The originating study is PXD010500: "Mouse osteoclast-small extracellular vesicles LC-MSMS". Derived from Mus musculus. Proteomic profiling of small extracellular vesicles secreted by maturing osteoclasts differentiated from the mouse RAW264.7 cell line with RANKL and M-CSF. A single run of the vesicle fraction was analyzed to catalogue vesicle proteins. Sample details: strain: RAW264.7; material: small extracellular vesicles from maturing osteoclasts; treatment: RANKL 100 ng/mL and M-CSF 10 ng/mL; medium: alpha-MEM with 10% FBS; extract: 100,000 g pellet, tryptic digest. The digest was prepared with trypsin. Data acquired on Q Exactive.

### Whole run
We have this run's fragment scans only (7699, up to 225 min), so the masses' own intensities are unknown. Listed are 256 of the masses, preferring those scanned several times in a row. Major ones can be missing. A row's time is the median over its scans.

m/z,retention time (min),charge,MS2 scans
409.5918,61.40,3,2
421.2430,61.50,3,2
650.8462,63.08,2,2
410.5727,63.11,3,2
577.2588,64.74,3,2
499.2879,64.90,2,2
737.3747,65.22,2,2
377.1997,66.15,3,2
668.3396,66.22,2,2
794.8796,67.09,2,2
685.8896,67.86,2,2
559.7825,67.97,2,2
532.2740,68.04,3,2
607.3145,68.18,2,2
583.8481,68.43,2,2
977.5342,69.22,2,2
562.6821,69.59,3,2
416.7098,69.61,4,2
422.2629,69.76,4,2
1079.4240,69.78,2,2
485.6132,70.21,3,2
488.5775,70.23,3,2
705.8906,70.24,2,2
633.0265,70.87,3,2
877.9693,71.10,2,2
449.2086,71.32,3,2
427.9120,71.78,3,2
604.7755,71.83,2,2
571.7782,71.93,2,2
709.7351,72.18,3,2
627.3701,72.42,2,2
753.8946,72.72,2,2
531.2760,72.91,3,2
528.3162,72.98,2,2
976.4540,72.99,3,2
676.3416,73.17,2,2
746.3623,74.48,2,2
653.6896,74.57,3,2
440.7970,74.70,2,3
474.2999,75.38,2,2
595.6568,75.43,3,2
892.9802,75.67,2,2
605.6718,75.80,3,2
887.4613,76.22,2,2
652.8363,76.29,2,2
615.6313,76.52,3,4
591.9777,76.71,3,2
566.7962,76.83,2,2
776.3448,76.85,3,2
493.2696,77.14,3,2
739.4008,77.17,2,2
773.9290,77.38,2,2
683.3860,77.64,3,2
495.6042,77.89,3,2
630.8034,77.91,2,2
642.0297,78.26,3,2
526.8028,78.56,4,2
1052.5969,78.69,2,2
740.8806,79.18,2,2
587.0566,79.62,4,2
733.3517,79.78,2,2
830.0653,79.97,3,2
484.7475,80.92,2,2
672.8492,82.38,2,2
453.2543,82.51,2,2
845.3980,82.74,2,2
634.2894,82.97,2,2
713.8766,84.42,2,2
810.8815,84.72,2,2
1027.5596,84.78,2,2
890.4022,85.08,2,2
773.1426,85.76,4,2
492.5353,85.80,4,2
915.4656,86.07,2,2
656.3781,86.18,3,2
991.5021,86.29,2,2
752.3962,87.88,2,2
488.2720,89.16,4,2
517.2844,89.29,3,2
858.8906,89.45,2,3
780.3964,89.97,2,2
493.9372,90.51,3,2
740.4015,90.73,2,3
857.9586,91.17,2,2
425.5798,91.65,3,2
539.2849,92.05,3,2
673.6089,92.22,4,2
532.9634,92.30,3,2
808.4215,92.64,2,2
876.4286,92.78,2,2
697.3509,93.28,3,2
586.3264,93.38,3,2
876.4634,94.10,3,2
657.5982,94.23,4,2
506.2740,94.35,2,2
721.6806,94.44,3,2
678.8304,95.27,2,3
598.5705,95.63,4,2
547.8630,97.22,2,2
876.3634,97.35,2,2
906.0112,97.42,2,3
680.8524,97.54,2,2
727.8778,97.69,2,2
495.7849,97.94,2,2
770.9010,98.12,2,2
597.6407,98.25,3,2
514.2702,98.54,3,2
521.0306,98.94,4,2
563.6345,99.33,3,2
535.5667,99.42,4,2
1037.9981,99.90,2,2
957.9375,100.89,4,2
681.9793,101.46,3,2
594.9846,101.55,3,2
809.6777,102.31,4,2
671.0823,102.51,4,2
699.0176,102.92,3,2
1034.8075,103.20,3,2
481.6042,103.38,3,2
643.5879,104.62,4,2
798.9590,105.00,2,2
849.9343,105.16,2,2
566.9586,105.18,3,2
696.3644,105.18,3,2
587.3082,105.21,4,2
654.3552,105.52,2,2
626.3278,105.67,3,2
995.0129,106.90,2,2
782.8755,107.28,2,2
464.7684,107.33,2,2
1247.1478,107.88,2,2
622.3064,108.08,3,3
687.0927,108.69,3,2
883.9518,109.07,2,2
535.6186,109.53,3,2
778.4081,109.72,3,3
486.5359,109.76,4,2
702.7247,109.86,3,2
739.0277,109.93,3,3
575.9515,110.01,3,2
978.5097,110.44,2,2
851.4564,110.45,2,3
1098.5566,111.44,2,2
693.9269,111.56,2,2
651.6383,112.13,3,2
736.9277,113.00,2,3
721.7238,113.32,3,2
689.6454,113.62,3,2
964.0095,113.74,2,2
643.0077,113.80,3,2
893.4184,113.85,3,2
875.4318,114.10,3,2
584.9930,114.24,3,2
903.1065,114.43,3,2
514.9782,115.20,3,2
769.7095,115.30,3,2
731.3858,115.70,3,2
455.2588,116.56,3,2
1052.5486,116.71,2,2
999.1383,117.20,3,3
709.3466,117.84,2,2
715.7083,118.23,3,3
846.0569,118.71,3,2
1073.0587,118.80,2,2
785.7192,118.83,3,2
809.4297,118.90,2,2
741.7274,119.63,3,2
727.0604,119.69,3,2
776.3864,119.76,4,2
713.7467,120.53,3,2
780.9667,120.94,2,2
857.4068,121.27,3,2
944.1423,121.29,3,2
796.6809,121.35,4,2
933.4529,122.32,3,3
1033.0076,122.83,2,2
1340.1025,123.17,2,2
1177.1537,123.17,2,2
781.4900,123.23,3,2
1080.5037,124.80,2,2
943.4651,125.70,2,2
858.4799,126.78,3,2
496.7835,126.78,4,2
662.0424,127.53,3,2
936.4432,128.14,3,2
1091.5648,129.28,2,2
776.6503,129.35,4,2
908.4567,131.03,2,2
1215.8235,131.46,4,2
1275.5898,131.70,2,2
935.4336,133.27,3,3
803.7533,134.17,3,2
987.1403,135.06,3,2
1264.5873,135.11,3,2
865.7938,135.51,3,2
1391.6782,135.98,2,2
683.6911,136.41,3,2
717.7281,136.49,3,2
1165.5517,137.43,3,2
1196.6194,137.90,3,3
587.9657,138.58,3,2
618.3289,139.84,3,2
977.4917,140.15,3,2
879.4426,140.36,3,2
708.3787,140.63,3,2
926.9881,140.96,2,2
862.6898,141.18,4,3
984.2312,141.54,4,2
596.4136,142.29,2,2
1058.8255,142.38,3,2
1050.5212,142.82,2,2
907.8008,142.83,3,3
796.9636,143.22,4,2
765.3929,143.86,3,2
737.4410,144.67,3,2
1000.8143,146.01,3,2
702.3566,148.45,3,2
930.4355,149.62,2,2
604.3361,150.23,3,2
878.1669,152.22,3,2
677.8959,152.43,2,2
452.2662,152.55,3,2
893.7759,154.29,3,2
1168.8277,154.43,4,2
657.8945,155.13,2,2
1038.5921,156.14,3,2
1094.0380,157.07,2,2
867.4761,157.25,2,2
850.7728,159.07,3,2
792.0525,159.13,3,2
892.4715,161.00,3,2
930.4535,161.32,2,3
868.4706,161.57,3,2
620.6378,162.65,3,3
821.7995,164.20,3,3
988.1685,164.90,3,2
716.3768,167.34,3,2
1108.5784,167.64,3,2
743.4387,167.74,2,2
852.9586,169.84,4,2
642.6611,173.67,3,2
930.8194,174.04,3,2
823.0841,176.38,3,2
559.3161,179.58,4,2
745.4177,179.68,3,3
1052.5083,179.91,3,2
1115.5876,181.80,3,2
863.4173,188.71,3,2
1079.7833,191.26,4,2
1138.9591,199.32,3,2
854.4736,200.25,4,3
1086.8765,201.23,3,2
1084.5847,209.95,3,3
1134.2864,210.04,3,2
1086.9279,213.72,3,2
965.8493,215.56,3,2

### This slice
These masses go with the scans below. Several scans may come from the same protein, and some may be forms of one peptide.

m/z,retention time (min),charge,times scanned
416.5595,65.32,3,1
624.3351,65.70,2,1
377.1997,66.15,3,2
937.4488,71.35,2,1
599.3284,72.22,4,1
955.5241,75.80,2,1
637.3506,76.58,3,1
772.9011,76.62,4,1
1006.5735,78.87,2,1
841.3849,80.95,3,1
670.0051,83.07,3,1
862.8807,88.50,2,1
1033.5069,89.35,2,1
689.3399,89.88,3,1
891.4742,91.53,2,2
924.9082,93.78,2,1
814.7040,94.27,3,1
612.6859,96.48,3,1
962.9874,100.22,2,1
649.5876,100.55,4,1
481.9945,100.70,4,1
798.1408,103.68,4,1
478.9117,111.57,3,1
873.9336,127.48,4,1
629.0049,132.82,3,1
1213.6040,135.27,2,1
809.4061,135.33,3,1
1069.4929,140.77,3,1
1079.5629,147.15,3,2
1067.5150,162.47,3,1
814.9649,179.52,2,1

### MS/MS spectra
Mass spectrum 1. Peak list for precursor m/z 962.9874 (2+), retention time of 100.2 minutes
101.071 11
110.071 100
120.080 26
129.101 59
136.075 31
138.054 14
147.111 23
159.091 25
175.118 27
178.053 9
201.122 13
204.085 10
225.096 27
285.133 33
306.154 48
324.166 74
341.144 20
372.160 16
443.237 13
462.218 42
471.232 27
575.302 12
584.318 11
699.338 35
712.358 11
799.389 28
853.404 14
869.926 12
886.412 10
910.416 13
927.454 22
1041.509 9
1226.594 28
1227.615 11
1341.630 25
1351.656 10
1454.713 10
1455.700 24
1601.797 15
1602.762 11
Peak assignments: 147.11 is y1, 462.22 is y4, 575.30 is y5, 712.36 is y6, 799.39 is y7, 927.45 is y8, 1226.59 is y10, 1341.63 is y11, 1454.71 is y12, 1601.80 is y13, 869.93 is y14++, 324.17 is b3, 471.23 is b4, 584.32 is b5, 699.34 is b6, 129.10 is y1-H2O, 910.42 is y8-NH3, 306.15 is b3-H2O, 443.24 is a4, 225.10 is internal-SH, 285.13 is internal-HF, 101.07 is Q immonium, 110.07 is H immonium, 120.08 is F immonium, 159.09 is W immonium
Rank 1: VSHFLDWIQSHIGEEK
Confidence: 0.90
Source protein: Urokinase-type plasminogen activator (Plau, P06869)

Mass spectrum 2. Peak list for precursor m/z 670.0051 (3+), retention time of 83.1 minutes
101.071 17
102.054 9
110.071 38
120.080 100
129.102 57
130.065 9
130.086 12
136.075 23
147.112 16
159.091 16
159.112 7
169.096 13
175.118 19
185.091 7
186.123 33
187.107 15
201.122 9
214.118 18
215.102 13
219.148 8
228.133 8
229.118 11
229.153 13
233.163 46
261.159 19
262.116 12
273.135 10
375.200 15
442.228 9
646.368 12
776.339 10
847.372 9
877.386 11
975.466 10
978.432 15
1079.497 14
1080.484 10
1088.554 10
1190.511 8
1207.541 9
Peak assignments: 147.11 is y1, 776.34 is y6, 877.39 is y7, 978.43 is y8, 1079.50 is y9, 1207.54 is y10, 261.16 is b2, 375.20 is b3, 129.10 is y1-H2O, 130.09 is y1-NH3, 1190.51 is y10-NH3, 233.16 is a2, 186.12 is internal-NV-CO, 187.11 is internal-DV-CO, 201.12 is internal-LD-CO, 214.12 is internal-NV, 215.10 is internal-DV, 228.13 is internal-VQ, 229.12 is internal-LD, 262.12 is internal-FN, 442.23 is internal-NVLD, 101.07 is Q immonium, 110.07 is H immonium, 120.08 is F immonium
Rank 1: LFNVLDVQTTTGQC[+57.0215]HFK
Confidence: 0.99
Source protein: Integrin alpha-4 (Itga4, Q00651)

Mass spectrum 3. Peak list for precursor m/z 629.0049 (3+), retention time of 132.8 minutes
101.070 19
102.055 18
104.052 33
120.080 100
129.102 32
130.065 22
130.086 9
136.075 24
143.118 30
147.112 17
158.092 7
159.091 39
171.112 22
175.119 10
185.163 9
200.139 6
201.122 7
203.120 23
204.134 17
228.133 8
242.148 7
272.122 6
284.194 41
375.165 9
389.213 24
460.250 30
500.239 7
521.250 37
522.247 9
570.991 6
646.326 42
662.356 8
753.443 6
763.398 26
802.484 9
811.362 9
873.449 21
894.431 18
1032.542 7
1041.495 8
Peak assignments: 147.11 is y1, 204.13 is y2, 389.21 is y4, 460.25 is y5, 646.33 is y6, 873.45 is y8, 171.11 is b2, 284.19 is b3, 129.10 is y1-H2O, 130.09 is y1-NH3, 143.12 is a2, 200.14 is internal-NI-CO, 228.13 is internal-NI, 272.12 is internal-GDV, 101.07 is Q immonium, 104.05 is M immonium, 159.09 is W immonium
Rank 1: GLLVAGMGDVVNIWAGQGK
Confidence: 0.90
Source protein: WD repeat-containing protein 46 (Wdr46, Q9Z0H1)

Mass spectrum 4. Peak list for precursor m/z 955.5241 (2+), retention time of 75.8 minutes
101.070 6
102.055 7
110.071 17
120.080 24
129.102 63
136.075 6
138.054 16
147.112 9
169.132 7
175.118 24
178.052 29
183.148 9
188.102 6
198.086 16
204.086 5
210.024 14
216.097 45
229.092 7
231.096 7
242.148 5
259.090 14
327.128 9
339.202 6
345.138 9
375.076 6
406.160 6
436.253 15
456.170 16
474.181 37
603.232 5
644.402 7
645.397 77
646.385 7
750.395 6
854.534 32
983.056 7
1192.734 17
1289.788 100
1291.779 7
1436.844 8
Peak assignments: 147.11 is y1, 644.40 is y5, 854.53 is y7, 1192.73 is y10, 1289.79 is y11, 645.40 is y11++, 1436.84 is y12, 216.10 is b2, 345.14 is b3, 474.18 is b4, 129.10 is y1-H2O, 198.09 is b2-H2O, 327.13 is b3-H2O, 456.17 is b4-H2O, 603.23 is b5-H2O, 188.10 is a2, 231.10 is internal-TE, 242.15 is internal-LQ, 259.09 is internal-EE, 339.20 is internal-PLQ, 406.16 is internal-EEF, 436.25 is internal-PPLQ, 646.39 is internal-PPLQPI, 101.07 is Q immonium, 102.06 is E immonium, 120.08 is F immonium
Rank 1: NTEEFPPLQPILQQKK
Confidence: 0.99
Source protein: Integrin alpha-4 (Itga4, Q00651)

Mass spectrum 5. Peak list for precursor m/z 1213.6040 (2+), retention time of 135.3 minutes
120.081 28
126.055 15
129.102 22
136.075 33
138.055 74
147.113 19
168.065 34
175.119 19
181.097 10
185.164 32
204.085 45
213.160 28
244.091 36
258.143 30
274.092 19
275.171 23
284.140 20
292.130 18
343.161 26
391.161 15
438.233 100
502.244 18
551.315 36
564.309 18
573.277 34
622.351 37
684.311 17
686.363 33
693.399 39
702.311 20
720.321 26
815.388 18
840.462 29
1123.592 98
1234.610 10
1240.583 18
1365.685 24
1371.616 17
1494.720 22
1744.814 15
Peak assignments: 147.11 is y1, 275.17 is y2, 438.23 is y3, 551.32 is y4, 622.35 is y5, 693.40 is y6, 840.46 is y7, 1123.59 is y9, 1365.69 is y11, 1494.72 is y12, 213.16 is b2, 129.10 is y1-H2O, 258.14 is y2-NH3, 1234.61 is y10-NH3, 686.36 is b7-H2O, 815.39 is b8-H2O, 185.16 is a2, 244.09 is internal-EN, 284.14 is internal-PW, 292.13 is internal-YQ, 343.16 is internal-VEN, 391.16 is internal-GGEF, 502.24 is internal-PWFA, 573.28 is internal-PWFAA, 120.08 is F immonium, 136.08 is Y immonium
Rank 1: IVGGEFTEVENQPWFAAIYQK
Confidence: 0.99
Source protein: Urokinase-type plasminogen activator (Plau, P06869)

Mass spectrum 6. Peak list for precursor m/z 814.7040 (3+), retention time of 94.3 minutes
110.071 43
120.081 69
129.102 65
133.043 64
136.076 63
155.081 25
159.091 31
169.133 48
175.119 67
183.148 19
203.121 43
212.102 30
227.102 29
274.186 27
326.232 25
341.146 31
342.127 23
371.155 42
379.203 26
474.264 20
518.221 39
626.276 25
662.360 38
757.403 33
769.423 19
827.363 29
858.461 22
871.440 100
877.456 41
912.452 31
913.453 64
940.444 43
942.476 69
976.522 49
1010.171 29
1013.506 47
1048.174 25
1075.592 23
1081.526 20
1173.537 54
Peak assignments: 175.12 is y1, 274.19 is y2, 474.26 is y4, 757.40 is y6, 379.20 is y6++, 871.44 is y8, 942.48 is y9, 1013.51 is y10, 1173.54 is y11, 203.12 is a2, 212.10 is internal-GGP, 342.13 is internal-PED, 133.04 is C(cam) immonium, 159.09 is W immonium
Rank 1: MVPEDGAGVC[+57.0215]GPVC[+57.0215]AAGGPWAEVR
Confidence: 0.90
Source protein: Tumor necrosis factor receptor superfamily member 11A (Tnfrsf11a, O35305)

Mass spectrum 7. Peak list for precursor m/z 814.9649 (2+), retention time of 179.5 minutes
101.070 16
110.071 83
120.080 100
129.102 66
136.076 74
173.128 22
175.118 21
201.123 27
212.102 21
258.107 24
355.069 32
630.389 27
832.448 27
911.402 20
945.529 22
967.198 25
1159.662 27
Peak assignments: 175.12 is y1, 630.39 is y6, 832.45 is y8, 945.53 is y9, 1159.66 is y11, 258.11 is b3
Rank 1: EGAVLTLLSDIASALR
Confidence: 0.90
Source protein: Inhibitor of nuclear factor kappa-B kinase subunit beta (Ikbkb, O88351)

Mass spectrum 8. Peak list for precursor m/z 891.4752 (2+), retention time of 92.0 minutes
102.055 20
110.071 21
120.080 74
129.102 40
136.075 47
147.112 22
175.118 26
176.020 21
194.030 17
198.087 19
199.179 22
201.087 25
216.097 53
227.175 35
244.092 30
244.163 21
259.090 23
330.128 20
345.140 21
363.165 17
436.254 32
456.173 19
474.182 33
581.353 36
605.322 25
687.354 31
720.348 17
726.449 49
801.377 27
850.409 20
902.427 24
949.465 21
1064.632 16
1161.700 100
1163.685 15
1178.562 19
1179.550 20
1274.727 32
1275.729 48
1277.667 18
Relative to scan 4, this peptide measures about 128.10 Da lighter. Shared peaks include that scan's b2, b3, b4 and y1. Moved by the same mass, divided by the ion's charge: that scan's y7 to 726.45 (y6 here), y10 to 1064.63 (y9 here), y11 to 1161.70 (y10 here), y11++ to 581.35 (y10++ here).
Peak assignments: 147.11 is y1, 726.45 is y6, 1064.63 is y9, 1161.70 is y10, 581.35 is y10++, 216.10 is b2, 345.14 is b3, 474.18 is b4, 129.10 is y1-H2O, 198.09 is b2-H2O, 456.17 is b4-H2O, 436.25 is internal-PPLQ, 102.06 is E immonium, 120.08 is F immonium
Rank 1: NTEEFPPLQPILQQK
Confidence: 0.99
Source protein: Integrin alpha-4 (Itga4, Q00651)

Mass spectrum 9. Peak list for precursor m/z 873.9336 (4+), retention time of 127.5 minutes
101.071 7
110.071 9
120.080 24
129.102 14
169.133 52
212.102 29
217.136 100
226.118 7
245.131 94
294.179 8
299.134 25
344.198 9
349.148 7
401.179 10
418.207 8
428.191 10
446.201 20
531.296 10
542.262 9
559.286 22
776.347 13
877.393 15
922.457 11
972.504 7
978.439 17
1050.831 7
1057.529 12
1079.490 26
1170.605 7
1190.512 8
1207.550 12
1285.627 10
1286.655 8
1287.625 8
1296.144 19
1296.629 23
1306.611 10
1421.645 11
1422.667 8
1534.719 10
Against scan 2, the neutral mass is about 1484.71 Da heavier. Shared peaks include that scan's y6, y7, y8, y9 and y10.
Peak assignments: 294.18 is y2, 776.35 is y6, 877.39 is y7, 978.44 is y8, 1079.49 is y9, 1207.55 is y10, 1306.61 is y11, 1421.65 is y12, 1534.72 is y13, 1296.14 is y22++, 245.13 is b2, 344.20 is b3, 129.10 is y1-H2O, 1190.51 is y10-NH3, 1287.63 is y22-NH3++, 217.14 is a2, 212.10 is internal-PN, 226.12 is internal-PQ, 299.13 is internal-PNS, 349.15 is internal-NSF, 446.20 is internal-PNSF, 559.29 is internal-PNSFL, 101.07 is Q immonium, 110.07 is H immonium, 120.08 is F immonium
Rank 1: IMVPNSFLPQDDKLFNVLDVQTTTGQC[+57.0215]HFK
Confidence: 0.90
Source protein: Integrin alpha-4 (Itga4, Q00651)

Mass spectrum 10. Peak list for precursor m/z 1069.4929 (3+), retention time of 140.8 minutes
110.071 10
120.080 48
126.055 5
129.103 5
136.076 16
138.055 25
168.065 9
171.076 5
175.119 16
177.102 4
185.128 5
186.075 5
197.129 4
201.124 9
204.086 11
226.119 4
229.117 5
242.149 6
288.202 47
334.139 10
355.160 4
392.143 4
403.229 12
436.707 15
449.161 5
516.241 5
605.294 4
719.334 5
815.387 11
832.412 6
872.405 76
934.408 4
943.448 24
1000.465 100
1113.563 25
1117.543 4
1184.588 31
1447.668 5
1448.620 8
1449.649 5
Peak assignments: 175.12 is y1, 288.20 is y2, 403.23 is y3, 872.41 is y7, 436.71 is y7++, 943.45 is y8, 1000.47 is y9, 1113.56 is y10, 1184.59 is y11, 334.14 is b3, 605.29 is b6, 719.33 is b7, 832.41 is b8, 1117.54 is b11, 516.24 is b5-H2O, 815.39 is b8-NH3, 177.10 is a2, 185.13 is internal-IA, 201.12 is internal-SI, 226.12 is internal-PQ, 229.12 is internal-DI, 242.15 is internal-AIG, 355.16 is internal-PQE, 392.14 is internal-FED, 120.08 is F immonium
Rank 1: FGESIANLGDIDNDGFEDIAIGAPQEDDLR
Confidence: 0.90
Source protein: Integrin alpha-4 (Itga4, Q00651)

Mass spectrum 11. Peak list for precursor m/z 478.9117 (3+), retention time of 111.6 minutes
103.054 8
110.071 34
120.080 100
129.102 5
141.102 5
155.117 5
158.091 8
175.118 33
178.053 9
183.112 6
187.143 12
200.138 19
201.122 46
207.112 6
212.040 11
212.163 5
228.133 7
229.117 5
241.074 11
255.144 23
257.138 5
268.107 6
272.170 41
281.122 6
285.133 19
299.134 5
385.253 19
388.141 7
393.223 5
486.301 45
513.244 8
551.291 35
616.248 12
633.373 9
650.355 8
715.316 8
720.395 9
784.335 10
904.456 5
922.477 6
Peak assignments: 175.12 is y1, 272.17 is y2, 385.25 is y3, 486.30 is y4, 633.37 is y5, 720.40 is y6, 922.48 is y8, 229.12 is b2, 513.24 is b4, 616.25 is b5, 715.32 is b6, 158.09 is y1-NH3, 255.14 is y2-NH3, 904.46 is y8-H2O, 784.34 is b7-H2O, 201.12 is a2, 241.07 is internal-HC, 257.14 is internal-FH-CO, 285.13 is internal-FH, 388.14 is internal-FHC, 110.07 is H immonium, 120.08 is F immonium
Rank 1: DLFHCVSFTLPR
Confidence: 0.99
Source protein: Alpha-2-macroglobulin (A2M, Q7SIH1, Bos taurus), a common contaminant

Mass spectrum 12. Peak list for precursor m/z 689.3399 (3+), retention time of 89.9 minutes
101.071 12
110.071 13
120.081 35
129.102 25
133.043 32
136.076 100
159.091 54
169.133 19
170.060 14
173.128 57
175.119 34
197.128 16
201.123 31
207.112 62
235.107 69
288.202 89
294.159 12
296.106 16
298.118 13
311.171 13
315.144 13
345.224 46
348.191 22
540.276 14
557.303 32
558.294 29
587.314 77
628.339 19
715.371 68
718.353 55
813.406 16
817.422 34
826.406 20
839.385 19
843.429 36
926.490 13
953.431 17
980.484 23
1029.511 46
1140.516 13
Peak assignments: 175.12 is y1, 288.20 is y2, 587.31 is y5, 294.16 is y5++, 718.35 is y6, 817.42 is y7, 980.48 is y8, 1140.52 is y9, 813.41 is b8, 926.49 is b9, 540.28 is b5-H2O, 133.04 is C(cam) immonium, 136.08 is Y immonium
Rank 1: SDNKLPTGIC[+57.0215]YVMPSDLR
Confidence: 0.99
Source protein: Integrin alpha-4 (Itga4, Q00651)

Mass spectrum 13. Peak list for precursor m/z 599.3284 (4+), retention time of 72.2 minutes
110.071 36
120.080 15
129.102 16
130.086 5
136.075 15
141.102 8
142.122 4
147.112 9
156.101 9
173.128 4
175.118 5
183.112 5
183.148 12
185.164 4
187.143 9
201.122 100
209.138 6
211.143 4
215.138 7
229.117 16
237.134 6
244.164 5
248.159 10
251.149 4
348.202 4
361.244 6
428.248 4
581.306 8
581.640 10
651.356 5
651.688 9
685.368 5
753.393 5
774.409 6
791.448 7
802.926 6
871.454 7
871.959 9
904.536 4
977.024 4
Peak assignments: 147.11 is y1, 248.16 is y2, 361.24 is y3, 791.45 is y7, 904.54 is y8, 753.39 is y13++, 802.93 is y14++, 871.45 is y15++, 581.31 is y15+++, 651.36 is y17+++, 229.12 is b2, 129.10 is y1-H2O, 130.09 is y1-NH3, 201.12 is a2, 183.15 is internal-PI-CO, 187.14 is internal-LT-CO, 209.14 is internal-HV-CO, 211.14 is internal-PI, 215.14 is internal-LT, 237.13 is internal-HV, 251.15 is internal-IH, 348.20 is internal-PIH, 110.07 is H immonium, 136.08 is Y immonium, 581.64 is y15+++ 13C, 651.69 is y17+++ 13C, 871.96 is y15++ 13C
Rank 1: DILTPIHVEATYHLGHHVITK
Confidence: 0.99
Source protein: Integrin alpha-4 (Itga4, Q00651)

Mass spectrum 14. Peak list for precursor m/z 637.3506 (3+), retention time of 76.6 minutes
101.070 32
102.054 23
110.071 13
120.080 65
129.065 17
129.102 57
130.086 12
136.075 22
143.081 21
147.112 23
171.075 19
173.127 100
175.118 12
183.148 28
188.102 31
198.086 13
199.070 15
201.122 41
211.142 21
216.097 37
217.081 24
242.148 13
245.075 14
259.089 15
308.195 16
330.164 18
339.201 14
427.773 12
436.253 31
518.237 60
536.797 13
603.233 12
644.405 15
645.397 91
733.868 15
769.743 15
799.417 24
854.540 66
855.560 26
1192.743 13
The same neutral mass as scan 4, in a different charge state. The peaks in common include scan 4's b2, y1, y5, y7, y10 and y11++.
Peak assignments: 147.11 is y1, 644.41 is y5, 854.54 is y7, 427.77 is y7++, 1192.74 is y10, 645.40 is y11++, 216.10 is b2, 129.10 is y1-H2O, 130.09 is y1-NH3, 198.09 is b2-H2O, 199.07 is b2-NH3, 603.23 is b5-H2O, 188.10 is a2, 308.20 is internal-PPL, 339.20 is internal-PLQ, 436.25 is internal-PPLQ, 101.07 is Q immonium, 102.05 is E immonium, 120.08 is F immonium
Rank 1: NTEEFPPLQPILQQKK
Confidence: 0.90
Source protein: Integrin alpha-4 (Itga4, Q00651)

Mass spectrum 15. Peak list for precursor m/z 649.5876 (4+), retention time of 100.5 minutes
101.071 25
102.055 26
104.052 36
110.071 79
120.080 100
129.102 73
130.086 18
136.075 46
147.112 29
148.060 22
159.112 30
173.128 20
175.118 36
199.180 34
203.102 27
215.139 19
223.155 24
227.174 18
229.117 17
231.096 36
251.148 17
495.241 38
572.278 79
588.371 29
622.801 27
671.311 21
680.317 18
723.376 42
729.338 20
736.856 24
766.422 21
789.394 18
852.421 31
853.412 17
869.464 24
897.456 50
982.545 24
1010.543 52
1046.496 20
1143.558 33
Peak assignments: 175.12 is y1, 723.38 is y6, 852.42 is y7, 495.24 is y8++, 1046.50 is y9, 1143.56 is y10, 572.28 is y10++, 622.80 is y11++, 680.32 is y12++, 736.86 is y13++, 766.42 is b7, 897.46 is b8, 1010.54 is b9, 671.31 is y12-H2O++, 102.06 is a1, 869.46 is a8, 982.55 is a9, 199.18 is internal-LI-CO, 227.17 is internal-LI, 229.12 is internal-ID, 104.05 is M immonium, 110.07 is H immonium, 120.08 is F immonium
Rank 1: ENVRIPGMLIIDTPGHESFSNLR
Confidence: 0.99
Source protein: Eukaryotic translation initiation factor 5B (Eif5b, Q05D44)

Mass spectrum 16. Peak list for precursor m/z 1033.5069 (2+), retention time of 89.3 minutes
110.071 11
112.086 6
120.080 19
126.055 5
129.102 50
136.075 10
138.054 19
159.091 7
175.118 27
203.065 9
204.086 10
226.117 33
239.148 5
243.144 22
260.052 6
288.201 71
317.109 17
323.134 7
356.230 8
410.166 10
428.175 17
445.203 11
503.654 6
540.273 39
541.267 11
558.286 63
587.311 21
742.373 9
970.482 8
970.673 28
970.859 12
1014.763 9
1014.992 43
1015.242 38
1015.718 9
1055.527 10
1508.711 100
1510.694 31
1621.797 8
The same neutral mass as scan 12, at another charge. Recurring here: that scan's y1, y2 and y5.
Peak assignments: 175.12 is y1, 288.20 is y2, 587.31 is y5, 1508.71 is y13, 1621.80 is y14, 203.07 is b2, 317.11 is b3, 445.20 is b4, 558.29 is b5, 428.18 is b4-NH3, 540.27 is b5-H2O, 243.14 is internal-NK, 356.23 is internal-NKL, 112.09 is R-NH3 immonium, 136.08 is Y immonium
Rank 1: SDNKLPTGIC[+57.0215]YVMPSDLR
Confidence: 0.90
Source protein: Integrin alpha-4 (Itga4, Q00651)

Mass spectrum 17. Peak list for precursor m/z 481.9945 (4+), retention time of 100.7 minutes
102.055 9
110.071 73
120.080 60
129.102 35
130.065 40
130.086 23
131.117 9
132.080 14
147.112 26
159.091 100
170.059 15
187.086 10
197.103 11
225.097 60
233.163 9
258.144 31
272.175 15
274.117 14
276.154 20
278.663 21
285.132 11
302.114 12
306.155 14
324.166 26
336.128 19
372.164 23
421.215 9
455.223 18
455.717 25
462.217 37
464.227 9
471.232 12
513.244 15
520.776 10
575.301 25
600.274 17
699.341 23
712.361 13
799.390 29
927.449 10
The same neutral mass as scan 1, in a different charge state and at about the same time. Shared peaks include that scan's b4, b6, y1, y4, y5, y6, y7 and y8.
Peak assignments: 147.11 is y1, 276.15 is y2, 462.22 is y4, 575.30 is y5, 712.36 is y6, 799.39 is y7, 927.45 is y8, 464.23 is y8++, 324.17 is b3, 471.23 is b4, 699.34 is b6, 129.10 is y1-H2O, 130.09 is y1-NH3, 258.14 is y2-H2O, 455.22 is y8-H2O++, 455.72 is y8-NH3++, 306.16 is b3-H2O, 197.10 is internal-SH-CO, 225.10 is internal-SH, 274.12 is internal-DW-CO, 285.13 is internal-HF, 302.11 is internal-DW, 372.16 is internal-SHF, 513.24 is internal-HFLD, 102.06 is E immonium, 110.07 is H immonium, 120.08 is F immonium, 159.09 is W immonium
Rank 1: VSHFLDWIQSHIGEEK
Confidence: 0.99
Source protein: Urokinase-type plasminogen activator (Plau, P06869)

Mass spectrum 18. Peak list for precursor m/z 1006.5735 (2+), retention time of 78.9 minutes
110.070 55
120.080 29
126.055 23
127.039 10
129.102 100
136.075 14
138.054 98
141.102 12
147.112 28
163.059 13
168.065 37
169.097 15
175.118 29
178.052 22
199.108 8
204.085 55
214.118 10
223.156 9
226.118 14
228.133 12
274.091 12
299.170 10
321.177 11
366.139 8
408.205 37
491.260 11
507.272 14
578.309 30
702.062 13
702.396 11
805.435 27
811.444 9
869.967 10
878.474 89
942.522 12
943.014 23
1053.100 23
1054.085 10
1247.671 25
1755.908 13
Peak assignments: 147.11 is y1, 321.18 is y3, 408.21 is y4, 507.27 is y5, 578.31 is y6, 805.44 is y8, 1247.67 is y12, 878.47 is y18++, 942.52 is y19++, 491.26 is b10++, 129.10 is y1-H2O, 869.97 is y18-NH3++, 226.12 is internal-PAG, 299.17 is internal-VQA
Rank 1: KKPAGPSVSELIVQAVSSSK
Confidence: 0.90
Source protein: Histone H1.1 (H1-1, P43275)

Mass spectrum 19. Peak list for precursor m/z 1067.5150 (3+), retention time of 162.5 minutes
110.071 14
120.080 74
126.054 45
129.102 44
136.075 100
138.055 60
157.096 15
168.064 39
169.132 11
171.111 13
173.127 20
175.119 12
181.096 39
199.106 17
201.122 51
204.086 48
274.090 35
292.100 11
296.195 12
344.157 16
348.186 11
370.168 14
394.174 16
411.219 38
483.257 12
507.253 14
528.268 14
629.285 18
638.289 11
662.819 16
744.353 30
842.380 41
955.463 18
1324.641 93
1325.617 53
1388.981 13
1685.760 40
Peak assignments: 394.17 is y3, 507.25 is y4, 638.29 is y5, 842.38 is y7, 955.46 is y8, 1324.64 is y12, 662.82 is y12++, 744.35 is y13++, 1685.76 is y15, 201.12 is b2, 348.19 is b3, 129.10 is y1-H2O, 173.13 is a2, 171.11 is internal-IG, 181.10 is internal-PT-H2O, 199.11 is internal-PT, 296.20 is internal-PVV, 370.17 is internal-PSGQ, 411.22 is internal-PVVD, 120.08 is F immonium, 136.08 is Y immonium
Rank 1: SLFPVVDYAYC[+57.0215]SIPTYPSGQIGFMLC[+57.0215]SK
Confidence: 0.90
Source protein: Spermidine synthase (Srm, Q64674)

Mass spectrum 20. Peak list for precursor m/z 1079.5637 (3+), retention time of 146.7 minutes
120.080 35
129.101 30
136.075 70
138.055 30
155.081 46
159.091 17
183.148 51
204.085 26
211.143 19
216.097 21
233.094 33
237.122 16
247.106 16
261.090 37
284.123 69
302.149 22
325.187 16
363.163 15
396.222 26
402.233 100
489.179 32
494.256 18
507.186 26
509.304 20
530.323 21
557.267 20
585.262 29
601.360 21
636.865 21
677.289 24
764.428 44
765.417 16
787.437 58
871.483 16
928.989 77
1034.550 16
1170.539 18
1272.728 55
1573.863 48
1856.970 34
Peak assignments: 402.23 is y4, 530.32 is y5, 601.36 is y6, 764.43 is y7, 1272.73 is y12, 636.87 is y12++, 1573.86 is y15, 787.44 is y15++, 1856.97 is y18, 928.99 is y18++, 261.09 is b2, 1170.54 is b10, 129.10 is y1-H2O, 507.19 is b4-H2O, 677.29 is b6-H2O, 233.09 is a2, 155.08 is internal-PG, 183.15 is internal-PI-CO, 211.14 is internal-PI, 216.10 is internal-TN, 284.12 is internal-PGE, 302.15 is internal-PGF, 325.19 is internal-PLN, 363.16 is internal-TNF, 396.22 is internal-PLNA, 494.26 is internal-PIPGE, 509.30 is internal-PLNAI, 585.26 is internal-PGEPGF, 120.08 is F immonium, 136.08 is Y immonium
Rank 1: EMYTLGITNFPIPGEPGFPLNAIYAKPASK
Confidence: 0.90
Source protein: Actin-related protein 2/3 complex subunit 3 (Arpc3, Q9JM76)

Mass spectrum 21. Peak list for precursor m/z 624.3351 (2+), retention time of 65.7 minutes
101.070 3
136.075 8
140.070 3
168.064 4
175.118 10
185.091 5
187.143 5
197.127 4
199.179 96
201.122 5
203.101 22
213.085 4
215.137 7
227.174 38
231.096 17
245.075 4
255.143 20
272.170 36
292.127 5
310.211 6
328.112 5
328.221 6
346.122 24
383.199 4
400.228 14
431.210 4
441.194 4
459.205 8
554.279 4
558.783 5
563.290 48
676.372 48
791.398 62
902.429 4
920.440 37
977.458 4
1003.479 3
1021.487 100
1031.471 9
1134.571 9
Peak assignments: 175.12 is y1, 272.17 is y2, 400.23 is y3, 563.29 is y4, 676.37 is y5, 791.40 is y6, 920.44 is y7, 1021.49 is y8, 1134.57 is y9, 227.17 is b2, 328.22 is b3, 255.14 is y2-NH3, 383.20 is y3-NH3, 902.43 is y7-H2O, 1003.48 is y8-H2O, 558.78 is y9-H2O++, 310.21 is b3-H2O, 554.28 is b5-H2O, 199.18 is a2, 187.14 is internal-LT-CO, 197.13 is internal-LT-H2O, 203.10 is internal-TE-CO, 213.09 is internal-TE-H2O, 215.14 is internal-LT, 231.10 is internal-TE, 245.08 is internal-ED, 292.13 is internal-YQ, 328.11 is internal-TED-H2O, 346.12 is internal-TED, 459.21 is internal-LTED, 101.07 is Q immonium, 136.08 is Y immonium
Rank 1: LLTEDIYQPR
Confidence: 0.99
Source protein: Alpha-2-macroglobulin (A2M, Q7SIH1, Bos taurus), a common contaminant

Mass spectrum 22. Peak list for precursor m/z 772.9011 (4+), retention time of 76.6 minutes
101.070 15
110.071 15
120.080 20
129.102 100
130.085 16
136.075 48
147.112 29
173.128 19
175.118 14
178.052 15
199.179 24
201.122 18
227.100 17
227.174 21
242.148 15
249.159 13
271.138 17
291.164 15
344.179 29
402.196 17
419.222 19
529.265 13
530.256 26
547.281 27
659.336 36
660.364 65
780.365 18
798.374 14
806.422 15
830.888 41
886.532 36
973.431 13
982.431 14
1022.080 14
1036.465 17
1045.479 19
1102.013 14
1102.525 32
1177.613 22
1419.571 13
Peak assignments: 147.11 is y1, 291.16 is y3, 419.22 is y4, 547.28 is y5, 660.36 is y6, 886.53 is y8, 830.89 is b14++, 1045.48 is b19++, 1102.01 is b20++, 129.10 is y1-H2O, 130.09 is y1-NH3, 402.20 is y4-NH3, 529.27 is y5-H2O, 530.26 is y5-NH3, 1036.47 is b19-H2O++, 173.13 is internal-SL-CO, 199.18 is internal-LL-CO, 201.12 is internal-SL, 227.17 is internal-LL, 242.15 is internal-IQ, 101.07 is Q immonium, 136.08 is Y immonium
Rank 1: KIPTEDEYTDRPSQPSTGSLLLIQQGSK
Confidence: 0.90
Source protein: Tumor necrosis factor receptor superfamily member 11A (Tnfrsf11a, O35305)

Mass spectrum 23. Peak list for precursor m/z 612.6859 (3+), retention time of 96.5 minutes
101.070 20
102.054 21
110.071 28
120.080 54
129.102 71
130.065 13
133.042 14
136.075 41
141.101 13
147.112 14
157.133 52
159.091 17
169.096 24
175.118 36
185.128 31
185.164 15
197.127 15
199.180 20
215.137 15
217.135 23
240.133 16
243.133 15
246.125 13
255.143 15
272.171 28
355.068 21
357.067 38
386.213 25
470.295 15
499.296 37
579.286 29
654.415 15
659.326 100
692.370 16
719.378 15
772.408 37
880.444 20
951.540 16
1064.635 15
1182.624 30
Peak assignments: 175.12 is y1, 272.17 is y2, 386.21 is y3, 499.30 is y4, 659.33 is y5, 772.41 is y6, 1182.62 is y10, 185.13 is b2, 654.42 is b6, 951.54 is b9, 1064.64 is b10, 255.14 is y2-NH3, 157.13 is a2, 141.10 is internal-PA-CO, 169.10 is internal-PA, 197.13 is internal-VP, 215.14 is internal-LE-CO, 243.13 is internal-LE, 470.30 is internal-LEKV, 102.05 is E immonium, 133.04 is C(cam) immonium
Rank 1: ALLEKVPAELIC[+57.0215]LNPR
Confidence: 0.99
Source protein: WD repeat-containing protein 46 (Wdr46, Q9Z0H1)

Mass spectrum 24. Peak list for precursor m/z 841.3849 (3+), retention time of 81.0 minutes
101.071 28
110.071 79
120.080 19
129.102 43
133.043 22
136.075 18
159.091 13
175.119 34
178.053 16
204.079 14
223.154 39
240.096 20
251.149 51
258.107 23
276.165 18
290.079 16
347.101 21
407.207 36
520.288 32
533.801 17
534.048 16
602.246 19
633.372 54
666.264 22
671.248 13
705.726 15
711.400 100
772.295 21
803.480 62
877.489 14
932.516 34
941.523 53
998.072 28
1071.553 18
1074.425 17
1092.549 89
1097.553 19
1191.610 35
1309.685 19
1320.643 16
Peak assignments: 175.12 is y1, 276.17 is y2, 407.21 is y3, 520.29 is y4, 633.37 is y5, 803.48 is y7, 932.52 is y8, 1092.55 is y9, 1191.61 is y10, 1320.64 is y11, 671.25 is b7, 772.30 is b8, 1074.43 is b11, 666.26 is b13++, 133.04 is a1, 204.08 is a2, 240.10 is internal-QE-H2O, 258.11 is internal-QE, 290.08 is internal-C[+57.0215]E, 347.10 is internal-C[+57.0215]EG, 101.07 is Q immonium, 110.07 is H immonium
Rank 1: C[+57.0215]AGSHSATSSQQEVC[+57.0215]EGILLMTR
Confidence: 0.99
Source protein: Tumor necrosis factor receptor superfamily member 11A (Tnfrsf11a, O35305)

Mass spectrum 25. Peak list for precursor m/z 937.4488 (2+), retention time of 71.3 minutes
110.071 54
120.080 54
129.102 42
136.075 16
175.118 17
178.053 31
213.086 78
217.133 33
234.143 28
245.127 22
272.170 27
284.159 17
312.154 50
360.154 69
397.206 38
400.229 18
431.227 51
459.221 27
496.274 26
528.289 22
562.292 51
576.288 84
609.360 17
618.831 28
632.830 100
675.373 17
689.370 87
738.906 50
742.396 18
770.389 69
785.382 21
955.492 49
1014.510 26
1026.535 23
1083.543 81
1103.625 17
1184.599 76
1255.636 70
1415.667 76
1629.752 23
Peak assignments: 175.12 is y1, 272.17 is y2, 400.23 is y4, 528.29 is y5, 785.38 is y7, 955.49 is y9, 1026.54 is y10, 1083.54 is y11, 1184.60 is y12, 1255.64 is y13, 1415.67 is y14, 1629.75 is y16, 245.13 is b2, 360.15 is b3, 459.22 is b4, 217.13 is a2, 431.23 is a4, 213.09 is internal-PD, 312.15 is internal-PDV, 120.08 is F immonium
Rank 1: FPDVC[+57.0215]ATGAGLQEQGAPR
Confidence: 0.99
Source protein: Tumor necrosis factor receptor superfamily member 11A (Tnfrsf11a, O35305)

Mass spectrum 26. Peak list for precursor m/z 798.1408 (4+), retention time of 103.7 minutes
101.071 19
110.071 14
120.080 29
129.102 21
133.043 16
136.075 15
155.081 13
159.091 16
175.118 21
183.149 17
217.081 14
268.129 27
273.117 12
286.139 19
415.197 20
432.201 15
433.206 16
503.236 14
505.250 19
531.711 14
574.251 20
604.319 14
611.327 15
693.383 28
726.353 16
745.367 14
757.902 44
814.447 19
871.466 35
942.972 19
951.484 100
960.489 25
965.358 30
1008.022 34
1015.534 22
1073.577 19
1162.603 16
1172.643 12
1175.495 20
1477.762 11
Peak assignments: 175.12 is y1, 505.25 is y4, 604.32 is y5, 1172.64 is y11, 693.38 is y13++, 757.90 is y14++, 814.45 is y15++, 871.47 is y16++, 951.48 is y17++, 1008.02 is y18++, 217.08 is b2, 965.36 is b10, 531.71 is b11++, 1175.50 is b12, 942.97 is y17-NH3++, 155.08 is internal-GP, 133.04 is C(cam) immonium, 159.09 is W immonium
Rank 1: TDSC[+57.0215]KGDSGGPLIC[+57.0215]NIEGRPTLSGIVSWGR
Confidence: 0.90
Source protein: Urokinase-type plasminogen activator (Plau, P06869)

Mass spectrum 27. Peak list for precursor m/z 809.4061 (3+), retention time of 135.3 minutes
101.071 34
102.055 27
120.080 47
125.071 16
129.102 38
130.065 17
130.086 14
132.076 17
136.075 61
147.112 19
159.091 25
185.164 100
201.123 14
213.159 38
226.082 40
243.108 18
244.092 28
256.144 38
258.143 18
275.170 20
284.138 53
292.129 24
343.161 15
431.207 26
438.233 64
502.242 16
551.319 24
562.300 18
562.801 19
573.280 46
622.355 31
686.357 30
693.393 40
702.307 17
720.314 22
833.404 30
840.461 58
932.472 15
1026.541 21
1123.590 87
Same neutral mass as scan 5, in a different charge state and at about the same time. The peaks in common include that scan's y1, y2, y3, y4, y5, y6, y7 and y9.
Peak assignments: 147.11 is y1, 275.17 is y2, 438.23 is y3, 551.32 is y4, 622.36 is y5, 693.39 is y6, 840.46 is y7, 1026.54 is y8, 1123.59 is y9, 562.30 is y9++, 213.16 is b2, 833.40 is b8, 932.47 is b9, 129.10 is y1-H2O, 130.09 is y1-NH3, 258.14 is y2-NH3, 686.36 is b7-H2O, 185.16 is a2, 226.08 is internal-EN-H2O, 243.11 is internal-NQ, 244.09 is internal-EN, 256.14 is internal-PW-CO, 284.14 is internal-PW, 292.13 is internal-YQ, 343.16 is internal-VEN, 431.21 is internal-PWF, 502.24 is internal-PWFA, 573.28 is internal-PWFAA, 101.07 is Q immonium, 102.06 is E immonium, 120.08 is F immonium, 136.08 is Y immonium, 159.09 is W immonium, 562.80 is y9++ 13C
Rank 1: IVGGEFTEVENQPWFAAIYQK
Confidence: 0.99
Source protein: Urokinase-type plasminogen activator (Plau, P06869)

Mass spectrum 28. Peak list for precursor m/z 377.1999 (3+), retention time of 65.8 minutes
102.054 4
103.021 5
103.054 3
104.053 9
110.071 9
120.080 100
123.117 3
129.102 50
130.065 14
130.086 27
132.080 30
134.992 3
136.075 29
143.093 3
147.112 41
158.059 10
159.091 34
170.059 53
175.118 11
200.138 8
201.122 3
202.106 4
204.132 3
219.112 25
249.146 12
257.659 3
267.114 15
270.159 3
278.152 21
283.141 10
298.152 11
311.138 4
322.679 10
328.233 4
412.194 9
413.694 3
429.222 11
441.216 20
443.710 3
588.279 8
Peak assignments: 147.11 is y1, 278.15 is y2, 441.22 is y3, 588.28 is y4, 429.22 is b3, 129.10 is y1-H2O, 130.09 is y1-NH3, 298.15 is b2-NH3, 412.19 is b3-NH3, 283.14 is internal-FY-CO, 311.14 is internal-FY, 104.05 is M immonium, 120.08 is F immonium, 136.08 is Y immonium, 159.09 is W immonium
Rank 1: WKNIFYMK
Confidence: 0.99
Source protein: Integrin alpha-4 (Itga4, Q00651)

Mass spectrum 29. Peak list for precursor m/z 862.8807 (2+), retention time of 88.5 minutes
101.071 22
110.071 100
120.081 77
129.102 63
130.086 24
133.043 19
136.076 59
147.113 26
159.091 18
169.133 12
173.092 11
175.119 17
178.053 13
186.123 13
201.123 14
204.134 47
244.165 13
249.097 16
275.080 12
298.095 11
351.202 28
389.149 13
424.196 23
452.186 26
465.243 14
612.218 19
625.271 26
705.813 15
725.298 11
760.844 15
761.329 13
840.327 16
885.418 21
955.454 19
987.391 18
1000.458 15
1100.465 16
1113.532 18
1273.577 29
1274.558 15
Peak assignments: 147.11 is y1, 204.13 is y2, 351.20 is y3, 465.24 is y4, 625.27 is y5, 885.42 is y7, 1000.46 is y8, 1113.53 is y9, 1273.58 is y10, 705.81 is y11++, 452.19 is b4, 612.22 is b5, 725.30 is b6, 840.33 is b7, 987.39 is b8, 1100.47 is b9, 129.10 is y1-H2O, 130.09 is y1-NH3, 186.12 is y2-H2O, 760.84 is y12-H2O++, 761.33 is y12-NH3++, 275.08 is internal-C[+57.0215]N, 298.10 is internal-HC[+57.0215], 389.15 is internal-C[+57.0215]LD, 101.07 is Q immonium, 110.07 is H immonium, 120.08 is F immonium, 133.04 is C(cam) immonium
Rank 1: ADQHC[+57.0215]LDFLC[+57.0215]NFGK
Confidence: 0.99
Source protein: Integrin alpha-4 (Itga4, Q00651)

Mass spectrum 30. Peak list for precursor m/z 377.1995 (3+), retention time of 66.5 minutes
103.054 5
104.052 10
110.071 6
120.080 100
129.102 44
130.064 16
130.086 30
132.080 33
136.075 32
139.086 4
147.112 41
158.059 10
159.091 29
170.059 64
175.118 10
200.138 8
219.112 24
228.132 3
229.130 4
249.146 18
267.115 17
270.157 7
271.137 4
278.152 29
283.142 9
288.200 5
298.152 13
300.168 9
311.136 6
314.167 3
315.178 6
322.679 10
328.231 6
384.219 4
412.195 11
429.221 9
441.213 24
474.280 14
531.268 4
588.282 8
The same precursor as scan 28. Shared peaks include that scan's b3, y1, y2, y3 and y4.
Peak assignments: 147.11 is y1, 278.15 is y2, 441.21 is y3, 588.28 is y4, 315.18 is b2, 429.22 is b3, 129.10 is y1-H2O, 130.09 is y1-NH3, 298.15 is b2-NH3, 412.20 is b3-NH3, 200.14 is internal-NI-CO, 228.13 is internal-NI, 283.14 is internal-FY-CO, 311.14 is internal-FY, 104.05 is M immonium, 120.08 is F immonium, 136.08 is Y immonium, 159.09 is W immonium
Rank 1: WKNIFYMK
Confidence: 0.99
Source protein: Integrin alpha-4 (Itga4, Q00651)

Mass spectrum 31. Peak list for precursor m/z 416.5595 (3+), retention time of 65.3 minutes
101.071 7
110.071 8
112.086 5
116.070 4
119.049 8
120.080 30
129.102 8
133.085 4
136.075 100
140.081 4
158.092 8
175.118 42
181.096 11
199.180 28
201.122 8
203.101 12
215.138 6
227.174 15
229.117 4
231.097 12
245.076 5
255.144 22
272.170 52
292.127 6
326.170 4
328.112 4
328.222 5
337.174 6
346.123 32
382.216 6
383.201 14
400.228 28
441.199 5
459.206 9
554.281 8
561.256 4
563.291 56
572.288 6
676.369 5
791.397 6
The same neutral mass as scan 21, at another charge and at about the same time. The peaks in common include that scan's b2, b3, y1, y2, y3, y4, y5 and y6.
Peak assignments: 175.12 is y1, 272.17 is y2, 400.23 is y3, 563.29 is y4, 676.37 is y5, 791.40 is y6, 227.17 is b2, 328.22 is b3, 572.29 is b5, 158.09 is y1-NH3, 255.14 is y2-NH3, 382.22 is y3-H2O, 383.20 is y3-NH3, 554.28 is b5-H2O, 199.18 is a2, 201.12 is internal-DI-CO, 203.10 is internal-TE-CO, 215.14 is internal-LT, 229.12 is internal-DI, 231.10 is internal-TE, 245.08 is internal-ED, 292.13 is internal-YQ, 328.11 is internal-TED-H2O, 346.12 is internal-TED, 459.21 is internal-LTED, 101.07 is Q immonium, 112.09 is R-NH3 immonium, 136.08 is Y immonium
Rank 1: LLTEDIYQPR
Confidence: 0.99
Source protein: Alpha-2-macroglobulin (A2M, Q7SIH1, Bos taurus), a common contaminant

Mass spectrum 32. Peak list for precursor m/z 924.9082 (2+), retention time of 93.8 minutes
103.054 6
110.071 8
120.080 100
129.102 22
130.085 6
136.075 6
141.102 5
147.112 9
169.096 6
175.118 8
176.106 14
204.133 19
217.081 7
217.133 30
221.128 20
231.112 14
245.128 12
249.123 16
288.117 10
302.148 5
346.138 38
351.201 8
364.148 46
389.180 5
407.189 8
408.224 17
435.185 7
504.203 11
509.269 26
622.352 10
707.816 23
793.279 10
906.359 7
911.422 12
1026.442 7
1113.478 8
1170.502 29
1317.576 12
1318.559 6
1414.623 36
Peak assignments: 147.11 is y1, 204.13 is y2, 351.20 is y3, 408.22 is y4, 509.27 is y5, 622.35 is y6, 911.42 is y8, 1026.44 is y9, 1113.48 is y10, 1170.50 is y11, 1317.58 is y12, 1414.62 is y13, 707.82 is y13++, 249.12 is b2, 364.15 is b3, 435.19 is b4, 129.10 is y1-H2O, 130.09 is y1-NH3, 231.11 is b2-H2O, 346.14 is b3-H2O, 221.13 is a2, 407.19 is a4, 141.10 is internal-AP-CO, 169.10 is internal-AP, 217.08 is internal-TD, 217.13 is internal-PF-CO, 245.13 is internal-PF, 288.12 is internal-TDA, 302.15 is internal-PFG, 389.18 is internal-PFGS, 504.20 is internal-PFGSD, 120.08 is F immonium
Rank 1: FTDAPFGSDC[+57.0215]EITGFGK
Confidence: 0.99
Source protein: Urokinase-type plasminogen activator (Plau, P06869)

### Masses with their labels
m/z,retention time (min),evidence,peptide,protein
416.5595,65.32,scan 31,LLTEDIYQPR,"A2M of Bos taurus, a contaminant"
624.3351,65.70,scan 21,LLTEDIYQPR,"A2M of Bos taurus, a contaminant"
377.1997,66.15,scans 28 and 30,WKNIFYMK,Itga4
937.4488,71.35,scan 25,FPDVC[+57.0215]ATGAGLQEQGAPR,Tnfrsf11a
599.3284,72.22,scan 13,DILTPIHVEATYHLGHHVITK,Itga4
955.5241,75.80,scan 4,NTEEFPPLQPILQQKK,Itga4
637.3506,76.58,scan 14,NTEEFPPLQPILQQKK,Itga4
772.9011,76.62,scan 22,KIPTEDEYTDRPSQPSTGSLLLIQQGSK,Tnfrsf11a
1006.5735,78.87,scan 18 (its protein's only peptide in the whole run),KKPAGPSVSELIVQAVSSSK,H1-1 (rests on one peptide)
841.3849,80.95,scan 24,C[+57.0215]AGSHSATSSQQEVC[+57.0215]EGILLMTR,Tnfrsf11a
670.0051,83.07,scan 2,LFNVLDVQTTTGQC[+57.0215]HFK,Itga4
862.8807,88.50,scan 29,ADQHC[+57.0215]LDFLC[+57.0215]NFGK,Itga4
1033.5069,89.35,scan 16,SDNKLPTGIC[+57.0215]YVMPSDLR,Itga4
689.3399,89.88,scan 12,SDNKLPTGIC[+57.0215]YVMPSDLR,Itga4
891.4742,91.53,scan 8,NTEEFPPLQPILQQK,Itga4
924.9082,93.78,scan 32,FTDAPFGSDC[+57.0215]EITGFGK,Plau
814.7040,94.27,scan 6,MVPEDGAGVC[+57.0215]GPVC[+57.0215]AAGGPWAEVR,Tnfrsf11a
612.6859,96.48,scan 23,ALLEKVPAELIC[+57.0215]LNPR,Wdr46
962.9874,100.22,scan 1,VSHFLDWIQSHIGEEK,Plau
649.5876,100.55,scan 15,ENVRIPGMLIIDTPGHESFSNLR,Eif5b
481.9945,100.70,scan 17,VSHFLDWIQSHIGEEK,Plau
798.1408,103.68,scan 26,TDSC[+57.0215]KGDSGGPLIC[+57.0215]NIEGRPTLSGIVSWGR,Plau
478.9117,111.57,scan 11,DLFHCVSFTLPR,"A2M of Bos taurus, a contaminant"
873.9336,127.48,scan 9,IMVPNSFLPQDDKLFNVLDVQTTTGQC[+57.0215]HFK,Itga4
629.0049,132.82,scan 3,GLLVAGMGDVVNIWAGQGK,Wdr46
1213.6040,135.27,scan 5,IVGGEFTEVENQPWFAAIYQK,Plau
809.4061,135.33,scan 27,IVGGEFTEVENQPWFAAIYQK,Plau
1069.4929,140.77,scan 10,FGESIANLGDIDNDGFEDIAIGAPQEDDLR,Itga4
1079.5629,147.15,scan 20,EMYTLGITNFPIPGEPGFPLNAIYAKPASK,Arpc3
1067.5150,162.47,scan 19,SLFPVVDYAYC[+57.0215]SIPTYPSGQIGFMLC[+57.0215]SK,Srm
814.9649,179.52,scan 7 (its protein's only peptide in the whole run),EGAVLTLLSDIASALR,Ikbkb (rests on one peptide)

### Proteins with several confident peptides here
- Scans 1, 5, 17, 26, 27 and 32: 4 peptides of Urokinase-type plasminogen activator (Plau, P06869). These scans cover residues 180-200, 306-322, 371-400 and 414-429 of its 433 residues.
- Scans 2, 4, 8, 9, 10, 12, 13, 14, 16, 28, 29 and 30: 9 peptides of Integrin alpha-4 (Itga4, Q00651). These scans cover residues 155-180, 375-404, 577-597, 599-614, 833-862 and 900-913 of its 1039 residues.
- Scans 3 and 23: 2 peptides of WD repeat-containing protein 46 (Wdr46, Q9Z0H1). These scans cover residues 412-430 and 503-518 of its 622 residues.
- Scans 6, 22, 24 and 25: 4 peptides of Tumor necrosis factor receptor superfamily member 11A (Tnfrsf11a, O35305). These scans cover residues 269-291, 295-318, 338-365 and 579-596 of its 625 residues.
- Scans 11, 21 and 31: 2 peptides of Alpha-2-macroglobulin (A2M, Q7SIH1, Bos taurus), a common contaminant. These scans cover residues 82-93 and 1228-1237 of its 1510 residues.